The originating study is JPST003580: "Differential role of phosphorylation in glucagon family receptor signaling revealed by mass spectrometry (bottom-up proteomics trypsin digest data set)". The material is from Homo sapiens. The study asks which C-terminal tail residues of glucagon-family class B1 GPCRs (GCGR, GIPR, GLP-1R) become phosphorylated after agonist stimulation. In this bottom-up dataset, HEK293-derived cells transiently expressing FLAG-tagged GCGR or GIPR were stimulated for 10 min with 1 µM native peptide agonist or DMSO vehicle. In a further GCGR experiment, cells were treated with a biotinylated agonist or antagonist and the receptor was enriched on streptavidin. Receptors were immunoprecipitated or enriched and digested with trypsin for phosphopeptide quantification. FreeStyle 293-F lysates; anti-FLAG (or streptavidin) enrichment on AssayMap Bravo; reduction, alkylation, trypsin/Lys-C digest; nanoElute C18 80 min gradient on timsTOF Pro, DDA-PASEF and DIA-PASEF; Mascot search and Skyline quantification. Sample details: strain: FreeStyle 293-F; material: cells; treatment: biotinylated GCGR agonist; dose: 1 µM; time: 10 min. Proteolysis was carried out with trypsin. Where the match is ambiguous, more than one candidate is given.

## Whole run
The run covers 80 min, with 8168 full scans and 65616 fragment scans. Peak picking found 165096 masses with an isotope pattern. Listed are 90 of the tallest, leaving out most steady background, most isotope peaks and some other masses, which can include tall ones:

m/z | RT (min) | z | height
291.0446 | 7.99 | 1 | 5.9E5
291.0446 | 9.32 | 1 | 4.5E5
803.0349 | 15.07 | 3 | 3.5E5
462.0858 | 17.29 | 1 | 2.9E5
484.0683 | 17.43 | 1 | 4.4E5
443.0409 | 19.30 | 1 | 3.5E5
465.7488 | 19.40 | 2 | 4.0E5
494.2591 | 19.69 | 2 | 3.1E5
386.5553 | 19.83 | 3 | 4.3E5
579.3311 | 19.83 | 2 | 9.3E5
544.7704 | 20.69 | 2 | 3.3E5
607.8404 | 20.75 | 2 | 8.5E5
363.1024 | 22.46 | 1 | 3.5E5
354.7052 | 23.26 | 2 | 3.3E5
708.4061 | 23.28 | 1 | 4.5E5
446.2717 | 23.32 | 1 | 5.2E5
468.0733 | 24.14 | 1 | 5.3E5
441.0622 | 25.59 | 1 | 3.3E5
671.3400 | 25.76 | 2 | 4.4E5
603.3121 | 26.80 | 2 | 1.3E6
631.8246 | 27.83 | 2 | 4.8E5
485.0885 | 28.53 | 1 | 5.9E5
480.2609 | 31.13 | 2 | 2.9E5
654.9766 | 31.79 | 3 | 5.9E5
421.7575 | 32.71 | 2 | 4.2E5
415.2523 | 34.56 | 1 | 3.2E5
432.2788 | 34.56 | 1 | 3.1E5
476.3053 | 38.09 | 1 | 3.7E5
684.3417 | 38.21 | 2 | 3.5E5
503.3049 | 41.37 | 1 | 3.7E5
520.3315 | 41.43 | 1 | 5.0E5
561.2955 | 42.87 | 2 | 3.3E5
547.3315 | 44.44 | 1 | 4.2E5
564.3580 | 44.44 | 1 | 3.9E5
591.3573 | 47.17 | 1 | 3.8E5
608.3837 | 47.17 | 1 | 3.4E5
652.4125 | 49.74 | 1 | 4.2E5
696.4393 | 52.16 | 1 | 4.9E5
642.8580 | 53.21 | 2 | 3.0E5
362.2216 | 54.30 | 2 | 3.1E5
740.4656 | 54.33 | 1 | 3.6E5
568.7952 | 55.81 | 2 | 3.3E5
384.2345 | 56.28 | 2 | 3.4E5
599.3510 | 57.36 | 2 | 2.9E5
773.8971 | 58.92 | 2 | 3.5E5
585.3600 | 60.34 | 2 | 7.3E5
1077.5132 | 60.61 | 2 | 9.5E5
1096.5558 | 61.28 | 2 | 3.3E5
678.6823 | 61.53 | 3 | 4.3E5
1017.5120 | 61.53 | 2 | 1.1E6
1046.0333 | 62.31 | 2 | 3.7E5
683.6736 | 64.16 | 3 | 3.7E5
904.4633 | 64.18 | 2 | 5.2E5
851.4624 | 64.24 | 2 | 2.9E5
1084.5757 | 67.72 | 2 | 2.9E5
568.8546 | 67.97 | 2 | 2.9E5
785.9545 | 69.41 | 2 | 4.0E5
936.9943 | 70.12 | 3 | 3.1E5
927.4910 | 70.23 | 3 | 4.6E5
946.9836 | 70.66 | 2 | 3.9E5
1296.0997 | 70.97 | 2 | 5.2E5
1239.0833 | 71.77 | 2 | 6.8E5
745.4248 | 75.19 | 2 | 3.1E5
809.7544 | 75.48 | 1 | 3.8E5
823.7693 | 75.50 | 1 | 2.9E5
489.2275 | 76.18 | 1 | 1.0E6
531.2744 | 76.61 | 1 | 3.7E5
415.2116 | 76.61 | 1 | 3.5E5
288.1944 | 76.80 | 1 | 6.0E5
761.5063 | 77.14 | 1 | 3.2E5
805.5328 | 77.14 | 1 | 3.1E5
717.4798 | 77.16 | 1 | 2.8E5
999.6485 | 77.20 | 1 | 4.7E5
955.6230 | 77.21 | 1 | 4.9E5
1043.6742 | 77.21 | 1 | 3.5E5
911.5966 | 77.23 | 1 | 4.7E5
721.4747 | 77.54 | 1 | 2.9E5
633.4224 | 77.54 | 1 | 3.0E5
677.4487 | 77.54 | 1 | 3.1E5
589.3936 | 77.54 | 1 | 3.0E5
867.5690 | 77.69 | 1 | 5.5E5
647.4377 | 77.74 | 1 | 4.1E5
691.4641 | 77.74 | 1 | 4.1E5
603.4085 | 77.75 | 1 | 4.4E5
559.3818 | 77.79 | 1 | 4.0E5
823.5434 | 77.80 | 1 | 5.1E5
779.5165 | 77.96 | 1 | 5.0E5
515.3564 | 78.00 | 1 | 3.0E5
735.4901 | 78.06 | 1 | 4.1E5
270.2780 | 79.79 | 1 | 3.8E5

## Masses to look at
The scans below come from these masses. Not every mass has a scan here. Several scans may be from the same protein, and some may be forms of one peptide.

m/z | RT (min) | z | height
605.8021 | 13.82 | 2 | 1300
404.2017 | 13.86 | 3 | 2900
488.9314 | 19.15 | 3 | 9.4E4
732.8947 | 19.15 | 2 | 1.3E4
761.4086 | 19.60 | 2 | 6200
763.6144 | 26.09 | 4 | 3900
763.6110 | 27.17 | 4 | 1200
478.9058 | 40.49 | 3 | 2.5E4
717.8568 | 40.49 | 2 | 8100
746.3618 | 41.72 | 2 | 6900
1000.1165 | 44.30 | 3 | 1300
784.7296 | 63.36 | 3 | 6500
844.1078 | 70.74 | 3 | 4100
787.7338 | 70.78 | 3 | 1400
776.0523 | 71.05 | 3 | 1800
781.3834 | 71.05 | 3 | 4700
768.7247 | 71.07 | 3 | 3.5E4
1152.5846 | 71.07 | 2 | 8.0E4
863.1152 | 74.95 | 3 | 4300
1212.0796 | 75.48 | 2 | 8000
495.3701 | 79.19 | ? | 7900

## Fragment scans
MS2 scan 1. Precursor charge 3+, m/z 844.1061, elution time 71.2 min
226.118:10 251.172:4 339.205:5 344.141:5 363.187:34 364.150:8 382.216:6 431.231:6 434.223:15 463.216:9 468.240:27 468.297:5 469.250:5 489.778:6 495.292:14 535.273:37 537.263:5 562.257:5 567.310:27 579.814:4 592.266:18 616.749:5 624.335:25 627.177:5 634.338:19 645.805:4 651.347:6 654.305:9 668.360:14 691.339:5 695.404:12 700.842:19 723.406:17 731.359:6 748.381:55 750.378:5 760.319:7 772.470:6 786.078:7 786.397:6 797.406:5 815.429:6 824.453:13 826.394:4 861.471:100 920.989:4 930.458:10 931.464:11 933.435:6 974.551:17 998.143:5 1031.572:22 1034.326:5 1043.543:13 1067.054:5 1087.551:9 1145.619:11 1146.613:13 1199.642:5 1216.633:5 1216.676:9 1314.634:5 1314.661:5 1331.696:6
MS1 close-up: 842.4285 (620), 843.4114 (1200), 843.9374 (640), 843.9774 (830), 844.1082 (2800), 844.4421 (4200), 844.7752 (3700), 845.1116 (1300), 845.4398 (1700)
Best candidate: GVPQIEVTFDIDANGILNVTATDK - 0.99
Interpreted peaks:
y3	363.187
y4	434.223
y5	535.273
y6	634.338
y7	748.381
y8	861.471
y8^2+	431.231
y9	974.551
y10	1031.572
y11	1145.619
y12	1216.633
y13	1331.696
b4	382.216
b5	495.292
b6	624.335
b7	723.406
b8	824.453
b11	1199.642
b12	1314.661
y7-NH3	731.359
a7	695.404
internal PQ	226.118
internal PQI	339.205
internal TFD	364.150
internal VTFD	463.216
internal PQIEV	567.310
internal PQIEVT	668.360
y11 M+1	1146.613

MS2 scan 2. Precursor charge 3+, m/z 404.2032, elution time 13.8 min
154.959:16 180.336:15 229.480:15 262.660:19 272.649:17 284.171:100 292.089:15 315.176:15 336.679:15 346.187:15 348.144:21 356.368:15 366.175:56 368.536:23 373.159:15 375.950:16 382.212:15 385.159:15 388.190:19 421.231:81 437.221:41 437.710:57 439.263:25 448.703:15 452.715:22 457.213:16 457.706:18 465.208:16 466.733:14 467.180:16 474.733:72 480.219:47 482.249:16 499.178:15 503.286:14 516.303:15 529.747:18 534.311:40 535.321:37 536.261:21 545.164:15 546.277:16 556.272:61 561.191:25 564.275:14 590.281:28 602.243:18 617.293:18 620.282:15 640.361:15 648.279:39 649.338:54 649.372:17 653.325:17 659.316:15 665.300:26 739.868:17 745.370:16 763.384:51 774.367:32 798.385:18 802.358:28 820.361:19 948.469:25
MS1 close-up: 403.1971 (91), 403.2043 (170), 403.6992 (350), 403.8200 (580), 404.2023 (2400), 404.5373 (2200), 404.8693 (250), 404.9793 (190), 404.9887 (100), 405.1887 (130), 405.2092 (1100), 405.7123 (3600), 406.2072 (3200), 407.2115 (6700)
Best candidate: VYGQNDIHHK - 0.99
Interpreted peaks:
y2	284.171
y3	421.231
y4	534.311
y5	649.338
y6	763.384
y8	948.469
y8^2+	474.733
y9^2+	556.272
y4-H2O	516.303
y6-H2O	745.370
y7-H2O^2+	437.221
y7-NH3^2+	437.710
internal DIH	366.175
internal NDIH	480.219

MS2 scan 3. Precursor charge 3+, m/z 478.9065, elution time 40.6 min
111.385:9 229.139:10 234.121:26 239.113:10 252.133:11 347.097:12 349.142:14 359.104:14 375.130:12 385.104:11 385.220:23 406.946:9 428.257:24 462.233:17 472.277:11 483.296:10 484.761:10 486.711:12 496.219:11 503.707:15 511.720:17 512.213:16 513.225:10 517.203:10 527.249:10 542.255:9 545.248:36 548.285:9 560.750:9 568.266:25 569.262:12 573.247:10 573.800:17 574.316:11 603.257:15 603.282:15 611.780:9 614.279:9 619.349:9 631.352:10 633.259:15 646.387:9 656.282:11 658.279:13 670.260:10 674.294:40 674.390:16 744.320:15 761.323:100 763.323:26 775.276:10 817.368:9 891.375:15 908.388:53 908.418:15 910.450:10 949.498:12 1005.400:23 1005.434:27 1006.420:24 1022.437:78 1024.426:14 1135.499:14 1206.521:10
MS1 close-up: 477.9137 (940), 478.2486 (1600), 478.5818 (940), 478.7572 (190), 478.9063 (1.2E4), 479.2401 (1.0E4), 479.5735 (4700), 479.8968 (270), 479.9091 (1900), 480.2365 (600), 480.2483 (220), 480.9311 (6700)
Best candidate: VLSLNFSEC(cam)HTK - 0.99
Interpreted peaks:
y3	385.220
y4	545.248
y5	674.294
y6	761.323
y7	908.388
y8	1022.437
y8^2+	511.720
y9	1135.499
y9^2+	568.266
y10^2+	611.780
b6	674.390
y4-H2O	527.249
y5-H2O	656.282
y7-NH3	891.375
y8-NH3	1005.400
y10-NH3^2+	603.257
internal HT	239.113
internal SLNF	462.233

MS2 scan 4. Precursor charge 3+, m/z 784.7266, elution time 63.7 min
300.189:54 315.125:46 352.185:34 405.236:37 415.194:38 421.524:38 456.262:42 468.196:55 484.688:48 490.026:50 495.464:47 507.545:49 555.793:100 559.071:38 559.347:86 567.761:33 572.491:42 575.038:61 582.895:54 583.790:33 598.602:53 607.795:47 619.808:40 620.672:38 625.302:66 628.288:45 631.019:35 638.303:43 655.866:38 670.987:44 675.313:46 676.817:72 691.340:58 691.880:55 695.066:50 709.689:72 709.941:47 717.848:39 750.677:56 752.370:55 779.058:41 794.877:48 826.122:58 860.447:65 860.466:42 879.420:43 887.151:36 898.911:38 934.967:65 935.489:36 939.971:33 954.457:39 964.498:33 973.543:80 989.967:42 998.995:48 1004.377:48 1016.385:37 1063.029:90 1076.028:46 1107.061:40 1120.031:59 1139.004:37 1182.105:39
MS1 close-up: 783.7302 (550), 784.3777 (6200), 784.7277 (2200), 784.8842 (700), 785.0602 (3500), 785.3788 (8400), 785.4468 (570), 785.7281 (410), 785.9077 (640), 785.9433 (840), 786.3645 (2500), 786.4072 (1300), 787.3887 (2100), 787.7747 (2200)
Best candidate: LNEQYEH(cam)ASIHLWDLLEGK - 0.20 / (cam)-LNEQYEHASIHLWDLLEGK - 0.10
The doubt is over which residue is modified.
Interpreted peaks (first sequence):
y5	559.347
y7	860.447
y8	973.543
y9^2+	555.793
y11^2+	655.866
y17^2+	1063.029
y18^2+	1120.031
parent-NH3^3+	779.058

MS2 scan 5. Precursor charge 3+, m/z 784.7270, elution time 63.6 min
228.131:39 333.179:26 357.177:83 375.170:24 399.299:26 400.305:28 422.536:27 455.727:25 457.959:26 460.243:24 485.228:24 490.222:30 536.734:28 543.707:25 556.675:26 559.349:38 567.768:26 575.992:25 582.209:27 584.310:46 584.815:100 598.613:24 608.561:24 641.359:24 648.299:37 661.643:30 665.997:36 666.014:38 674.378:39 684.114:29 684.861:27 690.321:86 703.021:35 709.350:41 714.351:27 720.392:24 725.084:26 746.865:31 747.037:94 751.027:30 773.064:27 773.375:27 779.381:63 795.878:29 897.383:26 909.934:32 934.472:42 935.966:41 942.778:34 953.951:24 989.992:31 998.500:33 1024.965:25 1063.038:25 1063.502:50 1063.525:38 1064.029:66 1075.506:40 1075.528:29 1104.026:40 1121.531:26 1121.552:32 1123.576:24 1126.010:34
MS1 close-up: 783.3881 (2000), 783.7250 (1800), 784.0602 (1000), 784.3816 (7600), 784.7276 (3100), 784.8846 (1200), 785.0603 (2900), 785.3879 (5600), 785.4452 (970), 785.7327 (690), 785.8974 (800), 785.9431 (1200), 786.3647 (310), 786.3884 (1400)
Best candidate: LNEQYEHASIH(cam)LWDLLEGK - 0.80 / LNEQYEH(cam)ASIHLWDLLEGK - 0.05
The doubt is over which residue is modified.
Interpreted peaks (first sequence):
y3	333.179
y5	559.349
y6	674.378
y9^2+	584.310
y15^2+	934.472
y16^2+	998.500
y17^2+	1063.038
b2	228.131
b3	357.177
b4	485.228
b5	648.299
b9^2+	536.734
b11^2+	690.321
b12^2+	746.865
b15^2+	953.951
y16-NH3^2+	989.992
b7-NH3	897.383

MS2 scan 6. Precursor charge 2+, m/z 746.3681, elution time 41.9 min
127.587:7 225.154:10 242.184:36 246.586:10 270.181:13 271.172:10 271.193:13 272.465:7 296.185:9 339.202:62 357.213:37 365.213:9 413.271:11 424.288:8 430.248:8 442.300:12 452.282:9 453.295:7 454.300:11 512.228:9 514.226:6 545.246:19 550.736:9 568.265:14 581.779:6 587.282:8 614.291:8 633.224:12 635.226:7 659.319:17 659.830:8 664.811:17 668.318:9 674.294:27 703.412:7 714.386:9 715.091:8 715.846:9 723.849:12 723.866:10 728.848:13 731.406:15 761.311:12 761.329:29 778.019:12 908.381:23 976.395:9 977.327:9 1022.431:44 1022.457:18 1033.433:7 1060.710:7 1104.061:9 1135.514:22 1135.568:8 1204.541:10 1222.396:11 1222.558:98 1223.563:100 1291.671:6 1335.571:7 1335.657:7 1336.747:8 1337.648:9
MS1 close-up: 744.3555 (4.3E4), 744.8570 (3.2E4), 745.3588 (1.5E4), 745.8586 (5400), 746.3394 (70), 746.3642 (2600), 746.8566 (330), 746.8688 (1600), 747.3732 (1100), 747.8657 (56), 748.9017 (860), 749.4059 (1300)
Against scan 3, this peptide measures about 57.02 Da heavier. Shared peaks include scan 3's y4, y5, y6, y7, y8, y9 and y9^2+. Moved by the same mass: that scan's b6 to 731.406.
Best candidate: (cam)-VLSLNFSEC(cam)HTK - 0.80
Interpreted peaks:
y4	545.246
y5	674.294
y6	761.329
y7	908.381
y8	1022.431
y9	1135.514
y9^2+	568.265
y10	1222.558
y11	1335.657
y11^2+	668.318
b2	270.181
b3	357.213
b6	731.406
y10-H2O	1204.541
y11-H2O^2+	659.319
b3-H2O	339.202
b4-H2O	452.282
b6-NH3	714.386
b11-NH3^2+	664.811
a2	242.184
a6	703.412
y10 M+1	1223.563

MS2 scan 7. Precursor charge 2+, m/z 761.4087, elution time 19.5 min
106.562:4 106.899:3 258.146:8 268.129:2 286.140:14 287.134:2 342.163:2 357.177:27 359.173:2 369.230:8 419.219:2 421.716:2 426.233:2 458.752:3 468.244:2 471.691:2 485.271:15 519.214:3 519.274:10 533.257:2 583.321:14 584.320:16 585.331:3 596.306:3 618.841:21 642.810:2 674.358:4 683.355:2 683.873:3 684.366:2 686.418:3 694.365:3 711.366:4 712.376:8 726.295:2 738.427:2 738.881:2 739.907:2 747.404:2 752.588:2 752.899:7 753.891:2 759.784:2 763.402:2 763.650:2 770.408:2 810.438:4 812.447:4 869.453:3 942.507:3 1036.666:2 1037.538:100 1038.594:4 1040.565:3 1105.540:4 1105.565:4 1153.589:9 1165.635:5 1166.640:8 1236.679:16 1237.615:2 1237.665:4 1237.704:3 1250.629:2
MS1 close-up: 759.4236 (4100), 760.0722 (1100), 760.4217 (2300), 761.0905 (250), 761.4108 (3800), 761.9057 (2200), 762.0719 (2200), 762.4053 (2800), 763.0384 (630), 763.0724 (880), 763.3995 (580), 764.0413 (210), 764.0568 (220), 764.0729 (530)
Best candidate: (cam)-VEAKPEVQSQPPR - 0.65 / VE(cam)AKPEVQSQPPR - 0.10
The doubt is over which residue is modified.
Interpreted peaks (first sequence):
y3	369.230
y5	584.320
y6	712.376
y9	1037.538
y9^2+	519.274
y10	1165.635
y10^2+	583.321
y11	1236.679
y11^2+	618.841
y12^2+	683.355
b2	286.140
b3	357.177
b4	485.271
b6	711.366
b7	810.438
b10	1153.589
b11	1250.629
b12^2+	674.358
y6-H2O	694.365
b2-H2O	268.129
b4-NH3	468.244
a2	258.146
parent-NH3^2+	752.899
internal EAKP	426.233

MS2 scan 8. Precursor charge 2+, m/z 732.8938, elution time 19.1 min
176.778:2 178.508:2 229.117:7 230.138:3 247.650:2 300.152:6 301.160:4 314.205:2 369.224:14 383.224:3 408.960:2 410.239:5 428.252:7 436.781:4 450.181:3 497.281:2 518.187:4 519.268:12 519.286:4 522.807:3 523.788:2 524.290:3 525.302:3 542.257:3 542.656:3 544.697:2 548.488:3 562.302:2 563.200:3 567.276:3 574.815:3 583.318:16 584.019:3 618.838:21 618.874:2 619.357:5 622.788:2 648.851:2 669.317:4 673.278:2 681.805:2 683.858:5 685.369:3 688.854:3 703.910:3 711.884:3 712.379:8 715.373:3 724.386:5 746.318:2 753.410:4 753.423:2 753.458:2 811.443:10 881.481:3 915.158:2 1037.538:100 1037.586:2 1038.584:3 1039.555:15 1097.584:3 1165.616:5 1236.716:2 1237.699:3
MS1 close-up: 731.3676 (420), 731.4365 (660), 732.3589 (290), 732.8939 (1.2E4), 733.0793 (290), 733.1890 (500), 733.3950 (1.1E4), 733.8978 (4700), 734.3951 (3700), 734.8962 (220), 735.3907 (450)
Best candidate: VEAKPEVQSQPPR - 0.99
Interpreted peaks:
y3	369.224
y4	497.281
y6	712.379
y7	811.443
y9	1037.538
y9^2+	519.268
y10	1165.616
y10^2+	583.318
y11^2+	618.838
b2	229.117
b3	300.152
b4	428.252
b5	525.302
b7	753.410
b8	881.481
y10-NH3^2+	574.815
b4-H2O	410.239
parent-NH3^2+	724.386
internal PEVQSQ	669.317

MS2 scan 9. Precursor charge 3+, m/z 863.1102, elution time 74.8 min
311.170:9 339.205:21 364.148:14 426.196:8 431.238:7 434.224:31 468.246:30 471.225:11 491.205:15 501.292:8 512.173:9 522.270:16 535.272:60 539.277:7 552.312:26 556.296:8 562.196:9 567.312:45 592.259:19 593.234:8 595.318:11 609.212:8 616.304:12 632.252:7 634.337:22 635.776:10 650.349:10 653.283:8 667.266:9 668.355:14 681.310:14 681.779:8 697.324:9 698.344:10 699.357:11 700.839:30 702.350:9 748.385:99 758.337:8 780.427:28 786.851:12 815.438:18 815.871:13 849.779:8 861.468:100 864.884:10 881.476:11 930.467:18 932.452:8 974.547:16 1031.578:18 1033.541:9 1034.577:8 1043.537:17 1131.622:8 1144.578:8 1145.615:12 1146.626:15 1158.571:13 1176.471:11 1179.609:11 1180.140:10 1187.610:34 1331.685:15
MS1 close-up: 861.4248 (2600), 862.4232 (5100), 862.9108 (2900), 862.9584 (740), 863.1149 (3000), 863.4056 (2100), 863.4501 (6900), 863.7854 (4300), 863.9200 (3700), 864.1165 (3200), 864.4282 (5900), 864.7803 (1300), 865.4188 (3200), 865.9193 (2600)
Against scan 1, this peptide measures about 57.01 Da heavier. The peaks in common include that scan's y6, y7, y8, y8^2+, y9, y10, y11 and y13. Moved by the same mass: that scan's b5 to 552.312, b7 to 780.427, b8 to 881.476.
Best candidate: (cam)-GVPQIEVTFDIDANGILNVTATDK - 0.70
Interpreted peaks:
y4	434.224
y5	535.272
y6	634.337
y7	748.385
y8	861.468
y8^2+	431.238
y9	974.547
y10	1031.578
y11	1145.615
y13	1331.685
y22^2+	1187.610
b3	311.170
b5	552.312
b7	780.427
b8	881.476
internal PQI	339.205
internal TFD	364.148
internal PQIE	468.246
internal PQIEV	567.312
y11 M+1	1146.626

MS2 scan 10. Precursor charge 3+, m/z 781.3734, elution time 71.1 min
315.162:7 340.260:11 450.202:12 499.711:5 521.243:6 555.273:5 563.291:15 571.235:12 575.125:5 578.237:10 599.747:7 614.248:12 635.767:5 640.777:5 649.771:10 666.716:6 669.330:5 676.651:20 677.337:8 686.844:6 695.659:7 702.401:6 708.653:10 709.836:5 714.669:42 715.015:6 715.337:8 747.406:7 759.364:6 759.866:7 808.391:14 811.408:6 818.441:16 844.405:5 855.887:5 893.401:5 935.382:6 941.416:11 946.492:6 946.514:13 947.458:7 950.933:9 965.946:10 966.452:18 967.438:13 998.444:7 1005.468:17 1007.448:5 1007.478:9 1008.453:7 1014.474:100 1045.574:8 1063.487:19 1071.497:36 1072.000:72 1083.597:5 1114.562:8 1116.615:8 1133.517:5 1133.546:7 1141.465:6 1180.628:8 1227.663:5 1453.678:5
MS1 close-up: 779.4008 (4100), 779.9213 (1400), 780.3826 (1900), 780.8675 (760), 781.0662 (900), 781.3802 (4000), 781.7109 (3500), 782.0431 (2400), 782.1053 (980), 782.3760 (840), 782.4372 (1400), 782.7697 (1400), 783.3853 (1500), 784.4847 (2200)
Best candidate: SINPDEAVAYGAAVQAAILMGDK with a calcium ion in place of two protons (+37.947 Da); the site is not settled - 0.90
Interpreted peaks:
y4	450.202
y5	563.291
y7	747.406
y8	818.441
y9	946.492
y10	1045.574
y11	1116.615
y19^2+	965.946
y20^2+	1014.474
y20^3+	676.651
y21^2+	1071.497
y21^3+	714.669
b3	315.162
b9	935.382
y13-NH3	1227.663
y20-H2O^2+	1005.468
y19^2+ M+1	966.452
y21^2+ M+1	1072.000

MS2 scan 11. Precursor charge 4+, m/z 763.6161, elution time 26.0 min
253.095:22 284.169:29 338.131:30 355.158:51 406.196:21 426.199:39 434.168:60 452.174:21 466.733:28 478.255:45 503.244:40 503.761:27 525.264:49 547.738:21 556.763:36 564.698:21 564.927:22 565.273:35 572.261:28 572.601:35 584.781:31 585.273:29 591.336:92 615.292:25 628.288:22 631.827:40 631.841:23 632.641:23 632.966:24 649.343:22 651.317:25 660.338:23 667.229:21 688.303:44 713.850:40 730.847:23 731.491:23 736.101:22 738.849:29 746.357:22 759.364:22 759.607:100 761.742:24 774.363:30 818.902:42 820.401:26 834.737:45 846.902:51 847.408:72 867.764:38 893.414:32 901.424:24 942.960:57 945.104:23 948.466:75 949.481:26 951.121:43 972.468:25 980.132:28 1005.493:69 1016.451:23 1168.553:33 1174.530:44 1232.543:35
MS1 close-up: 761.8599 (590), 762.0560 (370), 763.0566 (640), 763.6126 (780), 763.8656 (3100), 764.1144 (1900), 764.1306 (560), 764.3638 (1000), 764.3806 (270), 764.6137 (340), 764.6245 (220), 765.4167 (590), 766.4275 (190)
Best candidate: NSSYVHGGVDASGKPQEAVYGQNDIH(cam)HK - 0.30 / NSSYVHGGVDASGKPQEAVYGQNDIHH(cam)K - 0.10
The doubt is over which residue is modified.
Interpreted peaks (first sequence):
y2	284.169
y3	478.255
y4	591.336
y6	820.401
y7	948.466
y8	1005.493
y8^2+	503.244
y9	1168.553
y9^2+	584.781
y14^2+	846.902
b4	452.174
b6	688.303
b9	901.424
b10	1016.451
b12	1174.530
b4-H2O	434.168
parent-NH3^4+	759.364
internal PQEA	426.199
internal PQEAV	525.264
y14^2+ M+1	847.408

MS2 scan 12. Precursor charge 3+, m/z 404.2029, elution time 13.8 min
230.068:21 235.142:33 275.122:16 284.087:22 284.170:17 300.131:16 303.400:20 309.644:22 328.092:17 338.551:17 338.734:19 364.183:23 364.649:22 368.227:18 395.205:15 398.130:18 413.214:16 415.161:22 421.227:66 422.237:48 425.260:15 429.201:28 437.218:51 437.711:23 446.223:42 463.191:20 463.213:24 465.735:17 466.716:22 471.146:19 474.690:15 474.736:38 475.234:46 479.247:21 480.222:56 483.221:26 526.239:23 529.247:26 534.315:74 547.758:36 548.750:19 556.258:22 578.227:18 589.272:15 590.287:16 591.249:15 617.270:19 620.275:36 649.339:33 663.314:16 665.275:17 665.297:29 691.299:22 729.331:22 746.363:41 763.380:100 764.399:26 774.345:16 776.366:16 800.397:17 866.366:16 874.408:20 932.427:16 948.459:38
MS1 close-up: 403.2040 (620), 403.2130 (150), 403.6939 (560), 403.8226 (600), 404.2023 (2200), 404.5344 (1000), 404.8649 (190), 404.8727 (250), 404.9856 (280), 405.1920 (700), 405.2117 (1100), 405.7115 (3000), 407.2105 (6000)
The same precursor as scan 2 and at about the same time. Recurring here: that scan's y2, y3, y4, y5, y6, y8 and y8^2+.
Best candidate: VYGQNDIHHK - 0.99
Interpreted peaks:
y2	284.170
y3	421.227
y4	534.315
y5	649.339
y6	763.380
y7^2+	446.223
y8	948.459
y8^2+	474.736
y7-NH3	874.408
y7-H2O^2+	437.218
y7-NH3^2+	437.711
a2	235.142
internal GQN	300.131
internal YGQN	463.191
y8^2+ M+1	475.234

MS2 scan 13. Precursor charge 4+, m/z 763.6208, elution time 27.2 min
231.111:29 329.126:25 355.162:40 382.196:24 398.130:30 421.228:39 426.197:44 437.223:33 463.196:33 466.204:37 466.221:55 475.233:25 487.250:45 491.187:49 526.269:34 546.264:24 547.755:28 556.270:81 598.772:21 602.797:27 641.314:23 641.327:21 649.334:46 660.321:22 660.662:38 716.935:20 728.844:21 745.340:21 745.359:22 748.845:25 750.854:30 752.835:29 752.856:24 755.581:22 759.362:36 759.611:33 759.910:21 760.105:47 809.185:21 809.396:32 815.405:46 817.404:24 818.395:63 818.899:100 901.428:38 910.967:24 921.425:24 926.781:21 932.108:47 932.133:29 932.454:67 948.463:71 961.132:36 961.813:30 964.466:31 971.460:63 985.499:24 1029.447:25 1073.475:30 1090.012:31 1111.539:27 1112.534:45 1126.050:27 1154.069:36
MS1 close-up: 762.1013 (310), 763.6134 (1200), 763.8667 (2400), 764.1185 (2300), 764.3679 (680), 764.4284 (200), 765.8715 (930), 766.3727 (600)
Best candidate: (cam)-NSSYVHGGVDASGKPQEAVYGQNDIHHK - 0.35
Interpreted peaks:
y3	421.228
y5	649.334
y6^2+	382.196
y8	948.463
y9	1111.539
y9^2+	556.270
y11^2+	641.314
y14^2+	818.395
y16^2+	910.967
y18^3+	660.321
y22^2+	1154.069
y23^3+	815.405
b6	745.340
b10	1073.475
b18^2+	921.425
y6-H2O	745.359
y7-H2O^2+	437.223
y8-NH3^2+	466.221
y9-NH3^2+	547.755
y14-H2O^2+	809.396
b4-H2O	491.187
b15-NH3^2+	748.845
a2	231.111
parent-NH3^4+	759.362
internal PQE	355.162
internal PQEA	426.197
internal YGQN	463.196
parent-NH3^4+ M+1	759.611
y14^2+ M+1	818.899

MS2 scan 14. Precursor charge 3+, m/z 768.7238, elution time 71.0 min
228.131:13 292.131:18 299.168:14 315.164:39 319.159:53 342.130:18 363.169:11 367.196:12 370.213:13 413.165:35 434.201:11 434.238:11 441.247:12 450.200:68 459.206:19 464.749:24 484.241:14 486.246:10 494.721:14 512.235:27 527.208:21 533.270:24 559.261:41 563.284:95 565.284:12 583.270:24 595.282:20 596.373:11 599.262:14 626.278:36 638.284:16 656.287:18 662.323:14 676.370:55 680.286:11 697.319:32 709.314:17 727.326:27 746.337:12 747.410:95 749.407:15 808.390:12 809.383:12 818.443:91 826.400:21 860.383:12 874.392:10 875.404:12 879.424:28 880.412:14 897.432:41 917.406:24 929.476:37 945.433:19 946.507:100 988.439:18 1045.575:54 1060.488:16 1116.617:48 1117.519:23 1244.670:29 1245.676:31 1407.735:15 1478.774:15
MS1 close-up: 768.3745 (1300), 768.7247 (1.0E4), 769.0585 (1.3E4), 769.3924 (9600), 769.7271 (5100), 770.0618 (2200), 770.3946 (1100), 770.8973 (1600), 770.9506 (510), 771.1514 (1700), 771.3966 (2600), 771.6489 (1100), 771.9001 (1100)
Against scan 10, this peptide measures about 37.95 Da lighter. The peaks in common include that scan's b3, y4, y5, y7, y8, y9, y10 and y11. Moved by the same mass: scan 10's b9 to 897.432.
Best candidate: SINPDEAVAYGAAVQAAILMGDK - 0.99
Interpreted peaks:
y3	319.159
y4	450.200
y5	563.284
y6	676.370
y7	747.410
y8	818.443
y9	946.507
y10	1045.575
y11	1116.617
y13	1244.670
y14	1407.735
y15	1478.774
b3	315.164
b6	656.287
b7	727.326
b8	826.400
b9	897.432
b10	1060.488
b11	1117.519
y9-NH3	929.476
y9-H2O^2+	464.749
b6-H2O	638.284
b7-H2O	709.314
b8-H2O	808.390
b8-NH3	809.383
b9-H2O	879.424
b9-NH3	880.412
internal AYG	292.131
internal PDE	342.130
internal AYGA	363.169
internal PDEA	413.165
internal PDEAV	512.235
internal PDEAVA	583.270
y13 M+1	1245.676

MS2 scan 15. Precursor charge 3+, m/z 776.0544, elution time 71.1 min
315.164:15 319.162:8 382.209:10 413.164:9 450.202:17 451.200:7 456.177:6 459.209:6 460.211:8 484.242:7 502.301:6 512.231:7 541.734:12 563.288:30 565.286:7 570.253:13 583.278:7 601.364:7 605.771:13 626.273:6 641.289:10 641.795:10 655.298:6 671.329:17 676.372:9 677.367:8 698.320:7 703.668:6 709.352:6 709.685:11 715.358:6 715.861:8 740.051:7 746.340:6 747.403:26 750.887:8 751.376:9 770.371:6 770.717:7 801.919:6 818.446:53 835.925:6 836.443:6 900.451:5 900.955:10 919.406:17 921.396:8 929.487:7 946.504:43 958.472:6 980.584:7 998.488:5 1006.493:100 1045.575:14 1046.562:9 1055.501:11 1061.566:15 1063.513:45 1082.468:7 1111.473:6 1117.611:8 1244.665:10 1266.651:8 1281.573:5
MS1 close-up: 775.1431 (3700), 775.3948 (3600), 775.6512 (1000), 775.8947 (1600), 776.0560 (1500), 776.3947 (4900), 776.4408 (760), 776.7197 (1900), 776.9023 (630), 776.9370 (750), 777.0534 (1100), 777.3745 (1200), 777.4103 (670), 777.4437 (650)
Best candidate: unassigned

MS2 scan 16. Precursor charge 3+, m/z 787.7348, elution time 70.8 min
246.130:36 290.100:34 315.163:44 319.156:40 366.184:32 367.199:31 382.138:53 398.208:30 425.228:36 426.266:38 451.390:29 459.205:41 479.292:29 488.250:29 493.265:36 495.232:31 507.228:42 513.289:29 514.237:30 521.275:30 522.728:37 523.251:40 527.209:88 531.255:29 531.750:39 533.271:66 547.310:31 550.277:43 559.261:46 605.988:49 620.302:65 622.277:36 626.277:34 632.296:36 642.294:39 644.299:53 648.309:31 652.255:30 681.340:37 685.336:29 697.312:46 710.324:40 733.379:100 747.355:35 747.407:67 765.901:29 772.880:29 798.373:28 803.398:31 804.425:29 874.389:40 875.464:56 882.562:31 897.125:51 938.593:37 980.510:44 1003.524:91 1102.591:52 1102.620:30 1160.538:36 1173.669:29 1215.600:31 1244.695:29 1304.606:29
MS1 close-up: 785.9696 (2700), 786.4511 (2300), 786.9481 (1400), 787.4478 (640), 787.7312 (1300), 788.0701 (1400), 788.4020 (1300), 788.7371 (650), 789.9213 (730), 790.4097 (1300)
Best candidate: SINPDEAVAYGAAVQAAILM(cam)GDK - 0.30 / SINPDEAVAYGAAVQAAILMGD(cam)K - 0.10
The doubt is over which residue is modified.
Interpreted peaks (first sequence):
y3	319.156
y4	507.228
y5	620.302
y6	733.379
y6^2+	367.199
y7	804.425
y8	875.464
y9	1003.524
y10	1102.591
b3	315.163
y9-H2O^2+	493.265

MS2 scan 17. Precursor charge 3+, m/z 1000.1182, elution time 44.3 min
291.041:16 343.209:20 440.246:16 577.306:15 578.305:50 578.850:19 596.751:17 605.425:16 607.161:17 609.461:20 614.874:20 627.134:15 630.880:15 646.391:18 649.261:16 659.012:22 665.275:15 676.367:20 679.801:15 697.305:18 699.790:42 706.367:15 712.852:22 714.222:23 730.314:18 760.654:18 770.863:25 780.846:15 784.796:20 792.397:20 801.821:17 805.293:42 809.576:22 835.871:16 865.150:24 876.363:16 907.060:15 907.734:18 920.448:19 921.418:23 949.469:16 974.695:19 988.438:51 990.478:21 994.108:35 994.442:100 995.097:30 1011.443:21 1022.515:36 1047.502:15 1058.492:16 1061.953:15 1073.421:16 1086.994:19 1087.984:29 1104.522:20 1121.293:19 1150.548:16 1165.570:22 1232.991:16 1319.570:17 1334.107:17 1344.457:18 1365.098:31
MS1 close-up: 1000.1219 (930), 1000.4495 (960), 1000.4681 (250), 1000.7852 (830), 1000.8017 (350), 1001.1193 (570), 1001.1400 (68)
Best candidate: unassigned

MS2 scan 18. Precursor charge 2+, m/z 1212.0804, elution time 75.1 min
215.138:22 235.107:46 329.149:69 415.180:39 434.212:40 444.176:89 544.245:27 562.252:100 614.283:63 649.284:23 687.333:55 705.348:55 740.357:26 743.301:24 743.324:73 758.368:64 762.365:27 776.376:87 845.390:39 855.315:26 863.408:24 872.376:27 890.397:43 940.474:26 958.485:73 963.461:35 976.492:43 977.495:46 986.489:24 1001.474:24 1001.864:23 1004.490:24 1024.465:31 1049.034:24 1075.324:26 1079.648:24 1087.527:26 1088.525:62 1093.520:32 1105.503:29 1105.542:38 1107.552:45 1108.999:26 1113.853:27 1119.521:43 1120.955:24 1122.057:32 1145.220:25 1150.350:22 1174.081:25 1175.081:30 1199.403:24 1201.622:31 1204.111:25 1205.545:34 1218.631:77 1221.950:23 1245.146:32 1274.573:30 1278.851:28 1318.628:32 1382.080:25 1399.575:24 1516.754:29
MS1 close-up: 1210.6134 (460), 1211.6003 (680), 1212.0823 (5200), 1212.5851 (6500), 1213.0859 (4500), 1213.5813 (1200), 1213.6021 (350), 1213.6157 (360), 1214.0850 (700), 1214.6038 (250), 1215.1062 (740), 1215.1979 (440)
Best candidate: TLSSSTQASLEIDSLFEGIDFY - 0.99
Interpreted peaks:
y2	329.149
y3	444.176
y5	614.283
y6	743.324
y7	890.397
y10	1205.545
y11	1318.628
b2	215.138
b7	705.348
b8	776.376
b9	863.408
b10	976.492
b11	1105.542
b12	1218.631
y7-H2O	872.376
b7-H2O	687.333
b8-H2O	758.368
b9-H2O	845.390
b10-H2O	958.485
b11-H2O	1087.527
b11-NH3	1088.525
b15-NH3	1516.754
internal EGID	415.180
b10 M+1	977.495

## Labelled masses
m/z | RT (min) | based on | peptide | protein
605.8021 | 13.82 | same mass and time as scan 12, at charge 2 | VYGQNDIHHK | G3BP2
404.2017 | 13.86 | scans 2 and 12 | VYGQNDIHHK | G3BP2
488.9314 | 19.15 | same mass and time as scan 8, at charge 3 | VEAKPEVQSQPPR | G3BP2
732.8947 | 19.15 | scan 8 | VEAKPEVQSQPPR | G3BP2
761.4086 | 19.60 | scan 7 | (cam)-VEAKPEVQSQPPR (uncertain) | G3BP2, if the peptide is right
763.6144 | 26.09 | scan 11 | NSSYVHGGVDASGKPQEAVYGQNDIH(cam)HK (only a guess) | G3BP2, if the peptide is right
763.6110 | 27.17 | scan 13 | (cam)-NSSYVHGGVDASGKPQEAVYGQNDIHHK (only a guess) | G3BP2, if the peptide is right
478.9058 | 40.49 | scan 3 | VLSLNFSEC(cam)HTK | G3BP2
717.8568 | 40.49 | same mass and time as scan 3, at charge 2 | VLSLNFSEC(cam)HTK | G3BP2
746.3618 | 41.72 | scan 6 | (cam)-VLSLNFSEC(cam)HTK (uncertain) | G3BP2, if the peptide is right
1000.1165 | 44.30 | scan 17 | unknown | -
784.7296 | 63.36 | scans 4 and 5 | LNEQYEHASIH(cam)LWDLLEGK (site uncertain) | CAPRIN1
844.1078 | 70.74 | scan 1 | GVPQIEVTFDIDANGILNVTATDK | HSPA1A (or a close relative)
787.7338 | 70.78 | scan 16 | SINPDEAVAYGAAVQAAILM(cam)GDK (only a guess) | HSPA1A (or a close relative), if the peptide is right
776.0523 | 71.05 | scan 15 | unknown | -
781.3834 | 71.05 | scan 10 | SINPDEAVAYGAAVQAAILMGDK plus a calcium ion in place of two protons (+37.947 Da), site not determined | HSPA1A (or a close relative)
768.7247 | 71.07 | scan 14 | SINPDEAVAYGAAVQAAILMGDK | HSPA1A (or a close relative)
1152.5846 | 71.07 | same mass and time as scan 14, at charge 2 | SINPDEAVAYGAAVQAAILMGDK | HSPA1A (or a close relative)
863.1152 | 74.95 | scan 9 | (cam)-GVPQIEVTFDIDANGILNVTATDK (uncertain) | HSPA1A (or a close relative), if the peptide is right
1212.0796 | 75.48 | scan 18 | TLSSSTQASLEIDSLFEGIDFY | HSPA1A
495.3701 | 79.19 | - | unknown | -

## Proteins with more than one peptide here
- Scans 1, 10, 14 and 18: 3 peptides of Heat shock 70 kDa protein 1A (HSPA1A, P0DMV8). These scans cover residues 273-294, 362-384 and 470-493 of its 641 residues. 2 of the peptides could also come from a close relative. Scans 9 and 16 may belong here too.
- Scans 2, 3, 8 and 12: 3 peptides of Ras GTPase-activating protein-binding protein 2 (G3BP2, Q9UN86). These scans cover residues 55-76 and 278-290 of its 482 residues. Scans 6, 7, 11 and 13 may belong here too.